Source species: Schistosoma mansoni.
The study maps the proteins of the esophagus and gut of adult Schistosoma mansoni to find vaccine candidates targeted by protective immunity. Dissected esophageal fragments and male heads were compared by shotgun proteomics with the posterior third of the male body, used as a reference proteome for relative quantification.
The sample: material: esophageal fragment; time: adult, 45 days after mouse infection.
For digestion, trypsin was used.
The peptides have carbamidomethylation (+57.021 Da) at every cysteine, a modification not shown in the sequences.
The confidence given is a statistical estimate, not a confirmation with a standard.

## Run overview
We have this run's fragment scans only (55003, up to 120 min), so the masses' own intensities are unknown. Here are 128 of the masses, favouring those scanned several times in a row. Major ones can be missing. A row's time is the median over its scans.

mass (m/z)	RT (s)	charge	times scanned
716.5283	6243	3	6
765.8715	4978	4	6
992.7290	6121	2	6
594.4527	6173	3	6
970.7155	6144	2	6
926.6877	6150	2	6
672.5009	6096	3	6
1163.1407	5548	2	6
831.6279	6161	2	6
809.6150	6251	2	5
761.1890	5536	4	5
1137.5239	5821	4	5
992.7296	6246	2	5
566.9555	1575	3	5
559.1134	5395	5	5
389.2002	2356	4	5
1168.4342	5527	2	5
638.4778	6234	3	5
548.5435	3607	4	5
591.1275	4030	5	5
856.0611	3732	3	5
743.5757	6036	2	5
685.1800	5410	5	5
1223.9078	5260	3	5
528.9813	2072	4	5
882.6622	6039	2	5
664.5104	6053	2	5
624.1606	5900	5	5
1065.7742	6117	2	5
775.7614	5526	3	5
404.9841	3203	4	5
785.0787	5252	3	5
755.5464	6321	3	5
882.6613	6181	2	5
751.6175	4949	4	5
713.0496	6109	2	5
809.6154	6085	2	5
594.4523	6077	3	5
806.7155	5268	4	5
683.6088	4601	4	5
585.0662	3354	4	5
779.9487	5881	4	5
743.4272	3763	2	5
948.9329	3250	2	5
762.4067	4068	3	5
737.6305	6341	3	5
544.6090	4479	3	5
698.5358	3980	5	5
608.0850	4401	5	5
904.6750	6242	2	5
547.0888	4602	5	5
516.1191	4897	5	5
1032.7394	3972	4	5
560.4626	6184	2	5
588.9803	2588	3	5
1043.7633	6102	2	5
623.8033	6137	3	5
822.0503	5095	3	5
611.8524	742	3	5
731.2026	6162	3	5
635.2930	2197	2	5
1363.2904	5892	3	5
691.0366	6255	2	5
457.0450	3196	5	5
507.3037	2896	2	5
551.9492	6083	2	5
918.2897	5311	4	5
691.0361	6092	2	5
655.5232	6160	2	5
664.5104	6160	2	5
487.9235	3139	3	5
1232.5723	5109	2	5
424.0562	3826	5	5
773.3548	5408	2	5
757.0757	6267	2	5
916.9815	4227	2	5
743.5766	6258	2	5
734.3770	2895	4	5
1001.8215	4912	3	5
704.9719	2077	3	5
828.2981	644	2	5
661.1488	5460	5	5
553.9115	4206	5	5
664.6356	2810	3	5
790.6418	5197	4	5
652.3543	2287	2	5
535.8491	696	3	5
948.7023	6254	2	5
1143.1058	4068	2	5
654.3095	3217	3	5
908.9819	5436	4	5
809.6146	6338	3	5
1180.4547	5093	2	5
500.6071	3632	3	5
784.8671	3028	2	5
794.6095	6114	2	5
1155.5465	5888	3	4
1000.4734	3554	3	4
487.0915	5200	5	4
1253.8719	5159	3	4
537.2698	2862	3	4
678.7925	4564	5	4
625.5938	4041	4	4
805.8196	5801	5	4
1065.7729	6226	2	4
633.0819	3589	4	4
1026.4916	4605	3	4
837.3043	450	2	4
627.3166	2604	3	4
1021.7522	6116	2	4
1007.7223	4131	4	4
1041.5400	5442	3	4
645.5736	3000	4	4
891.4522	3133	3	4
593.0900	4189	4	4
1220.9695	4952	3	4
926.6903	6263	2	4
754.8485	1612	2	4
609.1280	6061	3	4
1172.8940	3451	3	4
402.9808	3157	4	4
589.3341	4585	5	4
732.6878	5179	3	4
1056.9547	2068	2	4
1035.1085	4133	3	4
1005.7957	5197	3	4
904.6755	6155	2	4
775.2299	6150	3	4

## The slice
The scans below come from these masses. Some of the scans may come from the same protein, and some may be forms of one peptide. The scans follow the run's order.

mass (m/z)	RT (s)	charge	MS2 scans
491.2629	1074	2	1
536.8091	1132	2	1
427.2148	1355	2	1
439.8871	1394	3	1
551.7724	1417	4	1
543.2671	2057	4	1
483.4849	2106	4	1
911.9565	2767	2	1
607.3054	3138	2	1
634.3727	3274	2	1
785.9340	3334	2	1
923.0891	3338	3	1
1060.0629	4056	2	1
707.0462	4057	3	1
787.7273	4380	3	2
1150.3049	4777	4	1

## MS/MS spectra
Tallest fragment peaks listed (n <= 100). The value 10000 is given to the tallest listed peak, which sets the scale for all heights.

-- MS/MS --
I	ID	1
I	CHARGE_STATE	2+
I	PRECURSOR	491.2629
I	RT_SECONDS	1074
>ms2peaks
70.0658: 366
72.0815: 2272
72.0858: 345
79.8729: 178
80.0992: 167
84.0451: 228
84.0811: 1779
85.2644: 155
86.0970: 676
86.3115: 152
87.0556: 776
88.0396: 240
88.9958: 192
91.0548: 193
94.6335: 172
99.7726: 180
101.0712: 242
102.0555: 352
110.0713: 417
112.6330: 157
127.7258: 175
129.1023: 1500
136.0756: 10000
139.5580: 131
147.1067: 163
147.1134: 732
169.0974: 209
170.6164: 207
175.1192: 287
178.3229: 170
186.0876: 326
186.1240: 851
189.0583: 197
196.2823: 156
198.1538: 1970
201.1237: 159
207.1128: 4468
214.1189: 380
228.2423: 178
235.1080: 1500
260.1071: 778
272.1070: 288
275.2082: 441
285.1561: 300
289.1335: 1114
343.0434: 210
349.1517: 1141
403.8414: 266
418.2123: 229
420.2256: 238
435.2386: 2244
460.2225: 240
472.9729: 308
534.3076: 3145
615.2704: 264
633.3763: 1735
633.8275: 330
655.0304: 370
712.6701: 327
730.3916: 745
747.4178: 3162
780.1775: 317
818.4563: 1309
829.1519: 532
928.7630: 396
Peak annotations:
147.1134  y1 +K
275.2082  y2 +K
435.2386  y3 +C
534.3076  y4 +V
633.3763  y5 +V
747.4178  y6 +N
818.4563  y7 +A
235.1080  b2 +YA
349.1517  b3 +N
418.2123  b7(2+)
129.1023  y1-H2O
730.3916  y6-NH3
207.1128  a2
186.0876  AN internal
186.1240  NV-CO internal
214.1189  NV internal
260.1071  VC internal
285.1561  ANV internal
289.1335  CK internal
72.0815  imm V
84.0811  imm K-NH3
87.0556  imm N
136.0756  imm Y
Leading candidate: YANVVCKK - very high
Protein: Small ribosomal subunit protein uS13 (G4VH28)

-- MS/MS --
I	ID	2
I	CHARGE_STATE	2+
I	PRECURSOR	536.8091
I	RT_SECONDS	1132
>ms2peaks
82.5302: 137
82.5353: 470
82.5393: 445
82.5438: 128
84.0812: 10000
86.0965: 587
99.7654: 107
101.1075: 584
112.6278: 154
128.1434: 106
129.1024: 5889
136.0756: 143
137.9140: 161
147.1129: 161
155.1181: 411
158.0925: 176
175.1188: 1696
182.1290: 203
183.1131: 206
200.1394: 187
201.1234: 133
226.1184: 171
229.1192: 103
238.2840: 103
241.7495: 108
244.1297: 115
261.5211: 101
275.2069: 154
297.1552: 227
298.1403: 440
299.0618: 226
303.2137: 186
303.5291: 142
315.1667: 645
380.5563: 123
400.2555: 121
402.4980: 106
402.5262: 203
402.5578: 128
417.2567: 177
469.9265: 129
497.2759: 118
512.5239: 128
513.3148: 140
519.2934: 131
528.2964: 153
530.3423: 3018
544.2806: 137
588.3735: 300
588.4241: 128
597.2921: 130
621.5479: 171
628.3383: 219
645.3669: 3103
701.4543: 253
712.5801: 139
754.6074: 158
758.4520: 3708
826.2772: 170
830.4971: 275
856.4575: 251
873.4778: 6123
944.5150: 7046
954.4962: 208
Peak annotations:
175.1188  y1 +R
303.2137  y2 +K
417.2567  y3 +N
530.3423  y4 +L
645.3669  y5 +D
758.4520  y6 +I
873.4778  y7 +D
944.5150  y8 +A
200.1394  b2 +KA
315.1667  b3 +D
158.0925  y1-NH3
513.3148  y4-NH3
628.3383  y5-NH3
856.4575  y7-NH3
182.1290  b2-H2O
183.1131  b2-NH3
297.1552  b3-H2O
298.1403  b3-NH3
101.1075  a1
528.2964  precursor-NH3(2+)
201.1234  DI-CO internal
229.1192  DI internal
84.0812  imm K-NH3
86.0965  imm L/I
Leading candidate: KADIDLNKR - very high
Protein: Small ribosomal subunit protein uS13 (G4VH28)

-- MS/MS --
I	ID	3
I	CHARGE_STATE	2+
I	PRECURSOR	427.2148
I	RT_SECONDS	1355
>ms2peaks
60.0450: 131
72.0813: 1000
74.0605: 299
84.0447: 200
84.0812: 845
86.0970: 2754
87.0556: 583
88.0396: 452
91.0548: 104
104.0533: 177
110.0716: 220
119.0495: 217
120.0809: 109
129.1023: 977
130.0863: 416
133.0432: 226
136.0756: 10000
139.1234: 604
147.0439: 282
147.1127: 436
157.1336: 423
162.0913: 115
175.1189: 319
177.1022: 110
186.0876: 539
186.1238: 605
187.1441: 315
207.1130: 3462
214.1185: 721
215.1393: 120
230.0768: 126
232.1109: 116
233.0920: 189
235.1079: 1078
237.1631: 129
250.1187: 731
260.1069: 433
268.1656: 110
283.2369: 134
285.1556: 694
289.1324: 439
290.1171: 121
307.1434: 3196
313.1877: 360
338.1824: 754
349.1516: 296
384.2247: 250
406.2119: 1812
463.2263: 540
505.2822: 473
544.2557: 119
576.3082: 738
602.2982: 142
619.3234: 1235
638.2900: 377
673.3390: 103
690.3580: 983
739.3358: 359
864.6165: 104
Compared with scan 1, this peptide measures about 128.10 Da lighter. Shared peaks include scan 1's b2, b3 and y1. Moved by the same mass: that scan's y3 to 307.1434 (y2 here), y4 to 406.2119 (y3 here), y5 to 505.2822 (y4 here), y6 to 619.3234 (y5 here), y7 to 690.3580 (y6 here).
Peak annotations:
147.1127  y1 +K
307.1434  y2 +C
406.2119  y3 +V
505.2822  y4 +V
619.3234  y5 +N
690.3580  y6 +A
235.1079  b2 +YA
349.1516  b3 +N
129.1023  y1-H2O
130.0863  y1-NH3
289.1324  y2-H2O
290.1171  y2-NH3
602.2982  y5-NH3
673.3390  y6-NH3
207.1130  a2
186.0876  AN internal
186.1238  NV-CO internal
214.1185  NV internal
232.1109  VC-CO internal
260.1069  VC internal
285.1556  ANV internal
313.1877  NVV internal
384.2247  ANVV internal
72.0813  imm V
84.0812  imm K-NH3
87.0556  imm N
133.0432  imm C(cam)
136.0756  imm Y
Leading candidate: YANVVCK - very high
Protein: Small ribosomal subunit protein uS13 (G4VH28)

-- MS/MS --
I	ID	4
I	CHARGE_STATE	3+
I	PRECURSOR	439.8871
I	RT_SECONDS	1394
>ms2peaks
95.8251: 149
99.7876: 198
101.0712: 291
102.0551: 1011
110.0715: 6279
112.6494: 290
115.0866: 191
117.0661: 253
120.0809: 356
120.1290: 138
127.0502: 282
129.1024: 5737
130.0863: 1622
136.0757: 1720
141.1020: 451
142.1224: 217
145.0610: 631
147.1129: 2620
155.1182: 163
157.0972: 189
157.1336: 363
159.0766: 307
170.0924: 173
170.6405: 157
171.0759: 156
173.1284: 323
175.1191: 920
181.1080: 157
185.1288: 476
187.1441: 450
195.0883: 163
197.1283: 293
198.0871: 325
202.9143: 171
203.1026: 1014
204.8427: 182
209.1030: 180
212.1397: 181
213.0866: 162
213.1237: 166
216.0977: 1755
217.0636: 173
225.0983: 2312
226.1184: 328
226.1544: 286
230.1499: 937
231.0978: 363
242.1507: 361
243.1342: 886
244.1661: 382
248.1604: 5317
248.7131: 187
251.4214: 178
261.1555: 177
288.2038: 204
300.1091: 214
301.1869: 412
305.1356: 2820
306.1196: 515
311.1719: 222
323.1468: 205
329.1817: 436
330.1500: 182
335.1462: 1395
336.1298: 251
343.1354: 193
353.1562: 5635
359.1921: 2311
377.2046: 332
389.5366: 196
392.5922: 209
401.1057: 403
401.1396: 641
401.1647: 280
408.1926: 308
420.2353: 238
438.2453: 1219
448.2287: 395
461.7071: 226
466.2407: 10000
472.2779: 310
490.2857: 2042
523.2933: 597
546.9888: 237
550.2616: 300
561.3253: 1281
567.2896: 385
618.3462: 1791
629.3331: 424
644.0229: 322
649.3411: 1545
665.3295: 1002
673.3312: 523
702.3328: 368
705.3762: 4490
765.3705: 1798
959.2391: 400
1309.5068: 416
Peak annotations:
147.1129  y1 +K
248.1604  y2 +T
377.2046  y3 +E
490.2857  y4 +L
561.3253  y5 +A
618.3462  y6 +G
705.3762  y7 +S
225.0983  b2 +HS
353.1562  b3 +Q
466.2407  b4 +L
129.1024  y1-H2O
130.0863  y1-NH3
230.1499  y2-H2O
359.1921  y3-H2O
472.2779  y4-H2O
335.1462  b3-H2O
336.1298  b3-NH3
448.2287  b4-H2O
438.2453  a4
117.0661  SG-CO internal
127.0502  SG-H2O internal
145.0610  SG internal
157.1336  AL-CO internal
185.1288  AL internal
198.0871  SQ-H2O internal
203.1026  ET-CO internal
213.0866  ET-H2O internal
216.0977  SQ internal
231.0978  ET internal
242.1507  QL internal
243.1342  LE internal
311.1719  SQL-H2O internal
329.1817  SQL internal
101.0712  imm Q
102.0551  imm E
110.0715  imm H
Leading candidate: HSQLM[+15.9949]SGALETK - very high
Protein: Small ribosomal subunit protein uS13 (G4VH28)

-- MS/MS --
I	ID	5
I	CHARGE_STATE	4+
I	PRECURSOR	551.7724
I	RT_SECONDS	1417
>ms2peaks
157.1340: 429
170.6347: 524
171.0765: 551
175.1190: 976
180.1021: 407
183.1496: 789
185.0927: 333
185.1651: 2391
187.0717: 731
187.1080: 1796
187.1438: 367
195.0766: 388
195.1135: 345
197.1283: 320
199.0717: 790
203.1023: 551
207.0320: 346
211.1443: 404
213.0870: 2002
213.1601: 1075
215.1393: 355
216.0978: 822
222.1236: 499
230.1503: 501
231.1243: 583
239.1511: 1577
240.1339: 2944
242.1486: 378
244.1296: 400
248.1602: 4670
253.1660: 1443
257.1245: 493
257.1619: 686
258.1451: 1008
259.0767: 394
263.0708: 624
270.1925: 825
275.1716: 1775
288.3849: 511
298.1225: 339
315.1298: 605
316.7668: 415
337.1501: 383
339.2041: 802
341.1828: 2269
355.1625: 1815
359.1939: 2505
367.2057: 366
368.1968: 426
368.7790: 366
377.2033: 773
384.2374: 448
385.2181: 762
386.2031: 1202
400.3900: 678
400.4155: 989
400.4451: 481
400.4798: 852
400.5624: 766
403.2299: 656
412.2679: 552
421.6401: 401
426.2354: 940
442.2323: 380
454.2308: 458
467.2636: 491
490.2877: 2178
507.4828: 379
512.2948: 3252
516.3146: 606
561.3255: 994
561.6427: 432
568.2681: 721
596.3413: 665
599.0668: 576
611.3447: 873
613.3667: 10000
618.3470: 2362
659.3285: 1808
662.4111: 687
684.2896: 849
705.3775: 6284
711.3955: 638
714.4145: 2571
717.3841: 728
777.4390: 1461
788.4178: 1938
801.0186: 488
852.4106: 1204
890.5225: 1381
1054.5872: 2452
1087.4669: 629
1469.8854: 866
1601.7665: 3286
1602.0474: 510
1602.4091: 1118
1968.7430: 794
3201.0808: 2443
Peak annotations:
248.1602  y2 +TK
377.2033  y3 +E
490.2877  y4 +L
561.3255  y5 +A
618.3470  y6 +G
705.3775  y7 +S
852.4106  y8 +M[+15.9949]
659.3285  y12(2+)
257.1619  b2 +QK
230.1503  y2-H2O
359.1939  y3-H2O
180.1021  y3-H2O(2+)
788.4178  y8-CH4SO
239.1511  b2-H2O
240.1339  b2-NH3
355.1625  b3-NH3
454.2308  b4-NH3
568.2681  b5-H2O
684.2896  b6-NH3
216.0978  SGA internal
242.1486  GAL internal
Leading candidate: QKDVDDGKHSQLM[+15.9949]SGALETK picked at isotope +1 - high
Protein: Small ribosomal subunit protein uS13 (G4VH28)

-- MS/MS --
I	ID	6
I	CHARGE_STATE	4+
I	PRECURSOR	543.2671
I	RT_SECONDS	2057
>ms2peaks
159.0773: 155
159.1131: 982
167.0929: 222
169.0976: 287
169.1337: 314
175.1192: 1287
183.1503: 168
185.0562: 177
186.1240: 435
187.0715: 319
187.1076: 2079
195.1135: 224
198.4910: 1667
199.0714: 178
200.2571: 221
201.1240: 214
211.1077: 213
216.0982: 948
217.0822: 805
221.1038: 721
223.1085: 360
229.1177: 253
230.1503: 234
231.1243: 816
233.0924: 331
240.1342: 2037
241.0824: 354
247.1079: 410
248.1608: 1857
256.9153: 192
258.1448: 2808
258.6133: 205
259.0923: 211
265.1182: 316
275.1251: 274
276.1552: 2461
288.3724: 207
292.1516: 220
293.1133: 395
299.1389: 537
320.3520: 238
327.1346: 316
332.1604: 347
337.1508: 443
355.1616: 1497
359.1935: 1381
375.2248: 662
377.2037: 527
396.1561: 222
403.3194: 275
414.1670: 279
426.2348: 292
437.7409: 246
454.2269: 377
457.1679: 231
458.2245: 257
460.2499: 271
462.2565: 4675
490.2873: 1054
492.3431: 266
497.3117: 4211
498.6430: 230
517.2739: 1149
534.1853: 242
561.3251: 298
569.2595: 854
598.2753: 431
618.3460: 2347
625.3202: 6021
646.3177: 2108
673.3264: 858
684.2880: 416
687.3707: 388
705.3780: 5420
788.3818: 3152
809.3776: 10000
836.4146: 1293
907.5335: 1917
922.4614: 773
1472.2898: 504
Against scan 4, this peptide measures about 852.40 Da heavier. Shared peaks include scan 4's y2, y3, y4, y5, y6 and y7.
Peak annotations:
248.1608  y2 +TK
377.2037  y3 +E
490.2873  y4 +L
561.3251  y5 +A
618.3460  y6 +G
705.3780  y7 +S
836.4146  y8 +M
240.1342  b2 +[-17.0265]-QK
355.1616  b3 +D
454.2269  b4 +V
569.2595  b5 +D
684.2880  b6 +D
230.1503  y2-H2O
359.1935  y3-H2O
687.3707  y7-H2O
223.1085  b2-NH3
337.1508  b3-H2O
426.2348  a4
216.0982  SGA internal
458.2245  KDVD internal
Leading candidate: [-17.0265]-QKDVDDGKHSQLMSGALETK - very high
Protein: Small ribosomal subunit protein uS13 (G4VH28)

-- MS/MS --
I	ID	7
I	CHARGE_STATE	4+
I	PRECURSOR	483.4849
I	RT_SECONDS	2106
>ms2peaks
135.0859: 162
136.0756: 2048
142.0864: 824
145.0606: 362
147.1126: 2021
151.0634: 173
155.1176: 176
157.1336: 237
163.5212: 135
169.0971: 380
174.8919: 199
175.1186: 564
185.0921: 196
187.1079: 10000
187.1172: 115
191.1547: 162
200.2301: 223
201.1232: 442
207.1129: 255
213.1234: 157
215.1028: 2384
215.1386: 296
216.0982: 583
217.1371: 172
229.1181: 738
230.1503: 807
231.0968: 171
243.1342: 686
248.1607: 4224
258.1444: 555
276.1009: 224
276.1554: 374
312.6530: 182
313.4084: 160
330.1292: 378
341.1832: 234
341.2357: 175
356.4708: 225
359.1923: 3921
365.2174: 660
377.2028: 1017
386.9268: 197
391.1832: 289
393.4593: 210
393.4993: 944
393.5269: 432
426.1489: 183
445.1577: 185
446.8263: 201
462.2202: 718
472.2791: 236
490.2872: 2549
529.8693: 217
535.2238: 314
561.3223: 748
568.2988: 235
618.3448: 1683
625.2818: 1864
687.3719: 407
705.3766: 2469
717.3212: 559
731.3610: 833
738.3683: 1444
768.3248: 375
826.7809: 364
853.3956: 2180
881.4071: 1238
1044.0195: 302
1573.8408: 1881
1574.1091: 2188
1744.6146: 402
Relative to scan 6, the neutral mass is about 239.13 Da lighter. Recurring here: scan 6's y2, y3, y4, y5, y6 and y7. Shifted by that mass: that scan's b4 to 215.1028 (b2 here), b5 to 330.1292 (b3 here), b6 to 445.1577 (b4 here).
Peak annotations:
147.1126  y1 +K
248.1607  y2 +T
377.2028  y3 +E
490.2872  y4 +L
561.3223  y5 +A
618.3448  y6 +G
705.3766  y7 +S
215.1028  b2 +DV
330.1292  b3 +D
445.1577  b4 +D
230.1503  y2-H2O
359.1923  y3-H2O
472.2791  y4-H2O
687.3719  y7-H2O
187.1079  a2
145.0606  SG internal
215.1386  LE-CO internal
216.0982  SQ internal
231.0968  ET internal
243.1342  LE internal
276.1009  MSG internal
Leading candidate: DVDDGKHSQLMSGALETK - very high
Protein: Small ribosomal subunit protein uS13 (G4VH28)

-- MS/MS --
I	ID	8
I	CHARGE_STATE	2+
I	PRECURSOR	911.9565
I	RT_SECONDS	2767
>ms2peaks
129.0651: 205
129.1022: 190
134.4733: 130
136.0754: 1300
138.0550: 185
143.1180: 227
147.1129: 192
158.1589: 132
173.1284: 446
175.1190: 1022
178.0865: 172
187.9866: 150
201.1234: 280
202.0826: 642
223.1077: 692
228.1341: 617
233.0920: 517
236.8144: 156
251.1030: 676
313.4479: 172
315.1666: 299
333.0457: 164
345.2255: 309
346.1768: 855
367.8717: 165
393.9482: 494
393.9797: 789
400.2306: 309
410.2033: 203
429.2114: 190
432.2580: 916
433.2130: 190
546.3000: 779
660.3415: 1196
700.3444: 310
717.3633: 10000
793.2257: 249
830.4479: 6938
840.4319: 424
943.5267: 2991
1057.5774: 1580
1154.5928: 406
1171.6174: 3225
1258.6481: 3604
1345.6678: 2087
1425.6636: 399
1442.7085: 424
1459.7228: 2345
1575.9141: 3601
Peak annotations:
175.1190  y1 +R
345.2255  y3 +GI
432.2580  y4 +S
546.3000  y5 +N
660.3415  y6 +N
717.3633  y7 +G
830.4479  y8 +I
943.5267  y9 +L
1057.5774  y10 +N
1171.6174  y11 +N
1258.6481  y12 +S
1459.7228  y14 +NS
251.1030  b2 +YS
1154.5928  y11-NH3
1442.7085  y14-NH3
233.0920  b2-H2O
346.1768  b3-H2O
223.1077  a2
173.1284  SL-CO internal
201.1234  SL internal
202.0826  NS internal
228.1341  LN internal
315.1666  SLN internal
429.2114  SNNL internal
136.0754  imm Y
Leading candidate: YSLNSSNNLIGNNSGIR - very high
Protein: VHS-domain-containing protein (A0A5K4FER3)

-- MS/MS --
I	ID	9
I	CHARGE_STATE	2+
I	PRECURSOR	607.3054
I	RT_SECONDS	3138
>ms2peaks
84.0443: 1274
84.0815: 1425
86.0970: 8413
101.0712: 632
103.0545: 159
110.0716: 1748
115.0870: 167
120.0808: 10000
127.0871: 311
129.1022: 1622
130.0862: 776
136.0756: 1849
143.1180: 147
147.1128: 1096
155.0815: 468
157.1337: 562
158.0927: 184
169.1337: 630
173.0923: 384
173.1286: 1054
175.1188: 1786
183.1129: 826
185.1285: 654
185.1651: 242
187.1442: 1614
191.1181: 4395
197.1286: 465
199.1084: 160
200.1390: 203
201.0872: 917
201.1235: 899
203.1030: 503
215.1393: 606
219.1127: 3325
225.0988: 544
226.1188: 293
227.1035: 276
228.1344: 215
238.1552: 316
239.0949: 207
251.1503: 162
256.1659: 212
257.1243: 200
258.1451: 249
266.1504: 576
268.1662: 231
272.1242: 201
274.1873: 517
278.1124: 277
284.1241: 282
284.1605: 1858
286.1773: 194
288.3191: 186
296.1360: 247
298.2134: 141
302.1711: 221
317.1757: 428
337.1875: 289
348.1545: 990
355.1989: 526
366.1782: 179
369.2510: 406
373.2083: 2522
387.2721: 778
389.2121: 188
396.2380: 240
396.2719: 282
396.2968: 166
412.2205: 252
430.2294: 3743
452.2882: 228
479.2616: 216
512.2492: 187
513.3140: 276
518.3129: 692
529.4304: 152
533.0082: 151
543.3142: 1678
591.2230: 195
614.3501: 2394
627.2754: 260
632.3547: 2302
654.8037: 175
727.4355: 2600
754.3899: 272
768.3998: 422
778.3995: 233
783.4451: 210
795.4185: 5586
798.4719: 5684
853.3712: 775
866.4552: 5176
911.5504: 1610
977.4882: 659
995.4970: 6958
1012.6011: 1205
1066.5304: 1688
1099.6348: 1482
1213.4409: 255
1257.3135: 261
Peak annotations:
175.1188  y1 +R
274.1873  y2 +V
387.2721  y3 +L
518.3129  y4 +M
632.3547  y5 +N
795.4185  y6 +Y
866.4552  y7 +A
995.4970  y8 +E
1066.5304  y9 +A
219.1127  b2 +FA
348.1545  b3 +E
158.0927  y1-NH3
977.4882  y8-H2O
191.1181  a2
173.0923  AE-CO internal
201.0872  AE internal
272.1242  AEA internal
278.1124  YN internal
84.0443  imm E-H2O
86.0970  imm L/I
120.0808  imm F
136.0756  imm Y
Leading candidate: FAEAYNMLVR - very high
Protein: VHS-domain-containing protein (A0A5K4FER3)

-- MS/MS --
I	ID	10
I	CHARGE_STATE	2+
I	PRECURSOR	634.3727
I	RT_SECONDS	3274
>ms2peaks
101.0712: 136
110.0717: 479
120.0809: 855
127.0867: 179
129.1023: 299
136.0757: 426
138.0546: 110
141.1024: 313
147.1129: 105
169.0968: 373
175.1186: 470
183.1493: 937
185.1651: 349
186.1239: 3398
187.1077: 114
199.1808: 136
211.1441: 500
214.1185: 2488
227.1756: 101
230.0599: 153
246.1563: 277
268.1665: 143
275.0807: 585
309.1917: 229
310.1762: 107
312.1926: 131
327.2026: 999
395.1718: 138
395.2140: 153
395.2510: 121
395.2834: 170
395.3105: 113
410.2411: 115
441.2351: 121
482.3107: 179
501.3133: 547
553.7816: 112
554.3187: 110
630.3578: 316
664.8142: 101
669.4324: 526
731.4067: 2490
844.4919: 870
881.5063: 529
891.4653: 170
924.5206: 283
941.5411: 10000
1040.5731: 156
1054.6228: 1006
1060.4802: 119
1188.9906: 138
Peak annotations:
175.1186  y1 +R
501.3133  y4 +INV
630.3578  y5 +E
731.4067  y6 +T
844.4919  y7 +I
941.5411  y8 +P
1054.6228  y9 +L
214.1185  b2 +NV
327.2026  b3 +L
924.5206  y8-NH3
309.1917  b3-H2O
310.1762  b3-NH3
186.1239  a2
183.1493  LP-CO internal
211.1441  LP internal
312.1926  PIT internal
441.2351  PITE internal
554.3187  PITEI internal
Leading candidate: NVLPITEINVR - very high
Protein: VHS-domain-containing protein (A0A5K4FER3)

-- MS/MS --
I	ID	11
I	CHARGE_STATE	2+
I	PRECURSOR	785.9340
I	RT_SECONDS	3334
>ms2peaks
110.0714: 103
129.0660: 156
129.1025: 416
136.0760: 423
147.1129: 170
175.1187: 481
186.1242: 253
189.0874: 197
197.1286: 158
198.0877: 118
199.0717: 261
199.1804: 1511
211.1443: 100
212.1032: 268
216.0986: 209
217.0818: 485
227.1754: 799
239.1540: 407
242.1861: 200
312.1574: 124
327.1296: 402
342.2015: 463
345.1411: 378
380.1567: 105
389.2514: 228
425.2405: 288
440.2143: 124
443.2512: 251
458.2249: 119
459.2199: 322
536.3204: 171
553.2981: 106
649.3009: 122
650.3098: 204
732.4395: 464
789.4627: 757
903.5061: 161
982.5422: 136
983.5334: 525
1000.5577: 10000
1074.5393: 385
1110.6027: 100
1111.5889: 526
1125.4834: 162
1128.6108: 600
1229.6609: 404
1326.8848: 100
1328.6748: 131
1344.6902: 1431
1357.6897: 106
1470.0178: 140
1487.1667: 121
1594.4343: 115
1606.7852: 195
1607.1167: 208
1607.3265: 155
Peak annotations:
175.1187  y1 +R
389.2514  y3 +TL
536.3204  y4 +F
732.4395  y6 +PV
789.4627  y7 +G
903.5061  y8 +N
1000.5577  y9 +P
1128.6108  y10 +Q
1229.6609  y11 +T
1344.6902  y12 +D
227.1754  b2 +LI
342.2015  b3 +D
443.2512  b4 +T
982.5422  y9-H2O
983.5334  y9-NH3
1110.6027  y10-H2O
1111.5889  y10-NH3
425.2405  b4-H2O
553.2981  b5-H2O
199.1804  a2
189.0874  DT-CO internal
197.1286  PV internal
199.0717  DT-H2O internal
212.1032  PN internal
217.0818  DT internal
327.1296  DTQ-H2O internal
345.1411  DTQ internal
458.2249  IDTQ internal
Leading candidate: LIDTQPNGPVFTLR - very high
Protein: VHS-domain-containing protein (A0A5K4FER3)

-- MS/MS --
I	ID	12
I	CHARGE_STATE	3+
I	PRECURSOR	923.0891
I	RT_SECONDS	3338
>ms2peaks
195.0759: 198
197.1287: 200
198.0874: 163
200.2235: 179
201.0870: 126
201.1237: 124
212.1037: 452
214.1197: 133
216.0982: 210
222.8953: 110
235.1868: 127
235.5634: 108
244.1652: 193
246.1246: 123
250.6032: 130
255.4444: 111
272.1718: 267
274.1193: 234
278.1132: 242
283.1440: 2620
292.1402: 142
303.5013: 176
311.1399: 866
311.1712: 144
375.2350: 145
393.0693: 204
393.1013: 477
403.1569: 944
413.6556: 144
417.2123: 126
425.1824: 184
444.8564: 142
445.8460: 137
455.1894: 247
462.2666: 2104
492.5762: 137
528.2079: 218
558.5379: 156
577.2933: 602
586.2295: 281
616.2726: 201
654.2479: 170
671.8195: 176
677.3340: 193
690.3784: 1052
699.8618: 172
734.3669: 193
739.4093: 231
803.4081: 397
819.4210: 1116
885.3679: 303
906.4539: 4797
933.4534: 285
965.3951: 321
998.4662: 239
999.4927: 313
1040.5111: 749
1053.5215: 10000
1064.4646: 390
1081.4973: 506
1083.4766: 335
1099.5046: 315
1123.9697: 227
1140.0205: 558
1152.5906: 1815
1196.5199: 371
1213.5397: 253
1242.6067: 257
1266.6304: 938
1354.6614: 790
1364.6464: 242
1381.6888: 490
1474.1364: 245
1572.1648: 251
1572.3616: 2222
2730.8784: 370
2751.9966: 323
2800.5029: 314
Peak annotations:
375.2350  y3 +LSR
462.2666  y4 +S
577.2933  y5 +D
690.3784  y6 +L
819.4210  y7 +E
906.4539  y8 +S
1053.5215  y9 +F
1152.5906  y10 +V
1266.6304  y11 +N
677.3340  y12(2+) +S
216.0982  b2 +QS
1099.5046  b11
1213.5397  b12 +N
198.0874  b2-H2O
311.1712  b3-H2O
1081.4973  b11-H2O
1196.5199  b12-NH3
201.1237  SL internal
214.1197  VN internal
403.1569  NSNS internal
Leading candidate: QSLSSGHESSVNSNSNVFSELDSLSR - high
Protein: VHS-domain-containing protein (A0A5K4FER3)

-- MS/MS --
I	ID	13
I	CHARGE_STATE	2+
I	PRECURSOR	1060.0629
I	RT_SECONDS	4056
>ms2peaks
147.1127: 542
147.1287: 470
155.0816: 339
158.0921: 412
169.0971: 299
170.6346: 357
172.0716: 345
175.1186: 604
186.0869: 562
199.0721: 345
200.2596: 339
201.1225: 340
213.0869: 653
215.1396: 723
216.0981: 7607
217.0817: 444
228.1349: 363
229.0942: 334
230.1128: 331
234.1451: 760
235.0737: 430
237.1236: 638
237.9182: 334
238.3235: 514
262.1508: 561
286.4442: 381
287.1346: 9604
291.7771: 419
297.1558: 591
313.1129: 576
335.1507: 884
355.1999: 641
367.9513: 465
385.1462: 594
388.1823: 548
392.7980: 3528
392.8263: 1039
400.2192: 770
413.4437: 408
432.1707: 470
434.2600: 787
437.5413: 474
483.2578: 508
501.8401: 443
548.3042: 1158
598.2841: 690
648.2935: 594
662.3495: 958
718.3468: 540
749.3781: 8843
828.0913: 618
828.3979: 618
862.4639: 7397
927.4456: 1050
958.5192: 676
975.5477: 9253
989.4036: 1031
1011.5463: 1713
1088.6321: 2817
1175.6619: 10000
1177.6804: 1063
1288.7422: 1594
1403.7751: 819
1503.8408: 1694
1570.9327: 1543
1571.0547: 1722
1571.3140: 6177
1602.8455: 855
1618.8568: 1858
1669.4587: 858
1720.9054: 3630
Peak annotations:
147.1127  y1 +K
234.1451  y2 +S
434.2600  y4 +SL
548.3042  y5 +N
662.3495  y6 +N
749.3781  y7 +S
862.4639  y8 +L
975.5477  y9 +L
1088.6321  y10 +I
1175.6619  y11 +S
1288.7422  y12 +L
1503.8408  y14 +TN
1618.8568  y15 +D
216.0981  b2 +TN
287.1346  b3 +A
400.2192  b4 +L
958.5192  y9-NH3
199.0721  b2-NH3
483.2578  b5-H2O
598.2841  b6-H2O
927.4456  b9-NH3
158.0921  NA-CO internal
186.0869  NA internal
201.1225  LS internal
215.1396  LT internal
217.0817  TD internal
228.1349  NL internal
229.0942  NN internal
432.1707  TDTN internal
Leading candidate: TNALTDTNLSILLSNNSLSK - very high
Protein: VHS-domain-containing protein (A0A5K4FER3)

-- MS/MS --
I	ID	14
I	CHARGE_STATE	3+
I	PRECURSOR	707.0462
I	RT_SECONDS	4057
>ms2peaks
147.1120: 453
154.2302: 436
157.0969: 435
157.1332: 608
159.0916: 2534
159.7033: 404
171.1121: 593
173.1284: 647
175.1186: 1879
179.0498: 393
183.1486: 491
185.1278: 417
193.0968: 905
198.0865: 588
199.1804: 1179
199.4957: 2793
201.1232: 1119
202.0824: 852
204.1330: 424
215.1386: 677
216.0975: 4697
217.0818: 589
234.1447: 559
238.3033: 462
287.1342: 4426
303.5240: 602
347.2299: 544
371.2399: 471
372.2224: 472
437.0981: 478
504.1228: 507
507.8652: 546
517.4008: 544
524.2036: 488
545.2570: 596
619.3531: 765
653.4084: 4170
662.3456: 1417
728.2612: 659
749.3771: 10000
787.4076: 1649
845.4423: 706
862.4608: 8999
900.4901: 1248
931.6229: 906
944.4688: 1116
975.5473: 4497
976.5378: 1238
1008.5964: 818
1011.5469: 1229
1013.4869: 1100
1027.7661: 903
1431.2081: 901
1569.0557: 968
Same neutral mass as scan 13, in a different charge state and at about the same time. Recurring here: that scan's b2, b3, y1, y2, y6, y7, y8 and y9.
Peak annotations:
147.1120  y1 +K
234.1447  y2 +S
347.2299  y3 +L
662.3456  y6 +NNS
749.3771  y7 +S
862.4608  y8 +L
975.5473  y9 +L
216.0975  b2 +TN
287.1342  b3 +A
944.4688  b9
845.4423  y8-NH3
198.0865  b2-H2O
1013.4869  b10-H2O
157.1332  AL-CO internal
173.1284  LS-CO internal
185.1278  AL internal
201.1232  LS internal
202.0824  SN internal
215.1386  LT internal
217.0818  TD internal
Leading candidate: TNALTDTNLSILLSNNSLSK - very high
Protein: VHS-domain-containing protein (A0A5K4FER3)

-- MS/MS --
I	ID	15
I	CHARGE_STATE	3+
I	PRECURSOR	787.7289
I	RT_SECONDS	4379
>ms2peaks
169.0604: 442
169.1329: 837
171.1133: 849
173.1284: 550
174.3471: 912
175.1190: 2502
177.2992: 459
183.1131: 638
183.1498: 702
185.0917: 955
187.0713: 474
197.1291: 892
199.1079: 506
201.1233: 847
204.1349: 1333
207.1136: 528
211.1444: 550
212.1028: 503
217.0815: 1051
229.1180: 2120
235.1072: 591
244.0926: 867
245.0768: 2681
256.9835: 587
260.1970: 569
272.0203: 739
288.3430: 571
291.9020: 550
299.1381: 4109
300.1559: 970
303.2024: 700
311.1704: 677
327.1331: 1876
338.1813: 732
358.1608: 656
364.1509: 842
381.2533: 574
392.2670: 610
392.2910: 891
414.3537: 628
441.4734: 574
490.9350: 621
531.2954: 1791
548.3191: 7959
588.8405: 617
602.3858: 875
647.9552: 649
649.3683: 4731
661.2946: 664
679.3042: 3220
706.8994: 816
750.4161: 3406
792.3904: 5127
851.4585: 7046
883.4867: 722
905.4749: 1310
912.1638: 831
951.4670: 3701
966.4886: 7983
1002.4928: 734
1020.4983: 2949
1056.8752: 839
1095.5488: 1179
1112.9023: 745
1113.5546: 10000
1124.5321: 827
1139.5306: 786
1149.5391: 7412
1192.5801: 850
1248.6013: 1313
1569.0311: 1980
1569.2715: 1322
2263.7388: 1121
Peak annotations:
175.1190  y1 +R
338.1813  y2 +Y
548.3191  y4 +PL
649.3683  y5 +T
750.4161  y6 +T
851.4585  y7 +T
966.4886  y8 +D
1113.5546  y9 +F
679.3042  b6
792.3904  b7 +I
905.4749  b8 +I
1020.4983  b9 +D
1149.5391  b10 +E
1248.6013  b11 +V
531.2954  y4-NH3
1095.5488  y9-H2O
199.1079  b2-NH3
661.2946  b6-H2O
1002.4928  b9-H2O
183.1498  PL-CO internal
201.1233  ID-CO internal
211.1444  PL internal
217.0815  DT internal
229.1180  ID internal
245.0768  DE internal
300.1559  TTP internal
358.1608  IDE internal
364.1509  FDT internal
Leading candidate: KSDSNFIIDEVFDTTTPLYR - very high
Protein: SB domain-containing protein (A0A5K4FBD2)

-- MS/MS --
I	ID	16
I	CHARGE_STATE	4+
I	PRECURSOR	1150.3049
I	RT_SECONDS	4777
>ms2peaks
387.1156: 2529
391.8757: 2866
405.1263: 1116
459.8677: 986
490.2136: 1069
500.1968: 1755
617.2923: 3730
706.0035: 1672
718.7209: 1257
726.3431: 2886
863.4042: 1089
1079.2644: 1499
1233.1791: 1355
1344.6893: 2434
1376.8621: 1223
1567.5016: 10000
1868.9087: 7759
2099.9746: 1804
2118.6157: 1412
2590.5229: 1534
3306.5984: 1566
Peak annotations: -
Leading candidate: no reliable match

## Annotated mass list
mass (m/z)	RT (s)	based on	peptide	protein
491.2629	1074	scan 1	YANVVCKK	Small ribosomal subunit protein uS13 (G4VH28)
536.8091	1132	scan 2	KADIDLNKR	Small ribosomal subunit protein uS13 (G4VH28)
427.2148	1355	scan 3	YANVVCK	Small ribosomal subunit protein uS13 (G4VH28)
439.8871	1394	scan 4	HSQLM[+15.9949]SGALETK	Small ribosomal subunit protein uS13 (G4VH28)
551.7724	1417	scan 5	QKDVDDGKHSQLM[+15.9949]SGALETK picked at isotope +1	Small ribosomal subunit protein uS13 (G4VH28)
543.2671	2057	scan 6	[-17.0265]-QKDVDDGKHSQLMSGALETK	Small ribosomal subunit protein uS13 (G4VH28)
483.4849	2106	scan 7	DVDDGKHSQLMSGALETK	Small ribosomal subunit protein uS13 (G4VH28)
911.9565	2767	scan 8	YSLNSSNNLIGNNSGIR	VHS-domain-containing protein (A0A5K4FER3)
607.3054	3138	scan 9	FAEAYNMLVR	VHS-domain-containing protein (A0A5K4FER3)
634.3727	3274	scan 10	NVLPITEINVR	VHS-domain-containing protein (A0A5K4FER3)
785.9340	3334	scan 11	LIDTQPNGPVFTLR	VHS-domain-containing protein (A0A5K4FER3)
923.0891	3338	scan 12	QSLSSGHESSVNSNSNVFSELDSLSR	VHS-domain-containing protein (A0A5K4FER3)
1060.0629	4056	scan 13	TNALTDTNLSILLSNNSLSK	VHS-domain-containing protein (A0A5K4FER3)
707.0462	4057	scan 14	TNALTDTNLSILLSNNSLSK	VHS-domain-containing protein (A0A5K4FER3)
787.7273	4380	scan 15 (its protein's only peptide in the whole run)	KSDSNFIIDEVFDTTTPLYR	SB domain-containing protein (A0A5K4FBD2) (rests on one peptide)
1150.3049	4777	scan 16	no label	-

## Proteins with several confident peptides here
- Scans 1, 2, 3, 4, 5, 6 and 7: 6 peptides of Small ribosomal subunit protein uS13 (G4VH28). These scans cover residues 40-55 and 87-106 of its 152 residues.
- Scans 8, 9, 10, 11, 12, 13 and 14: 6 peptides of VHS-domain-containing protein (A0A5K4FER3). These scans cover residues 30-43, 127-136, 398-414, 465-490, 498-517 and 629-639 of its 711 residues.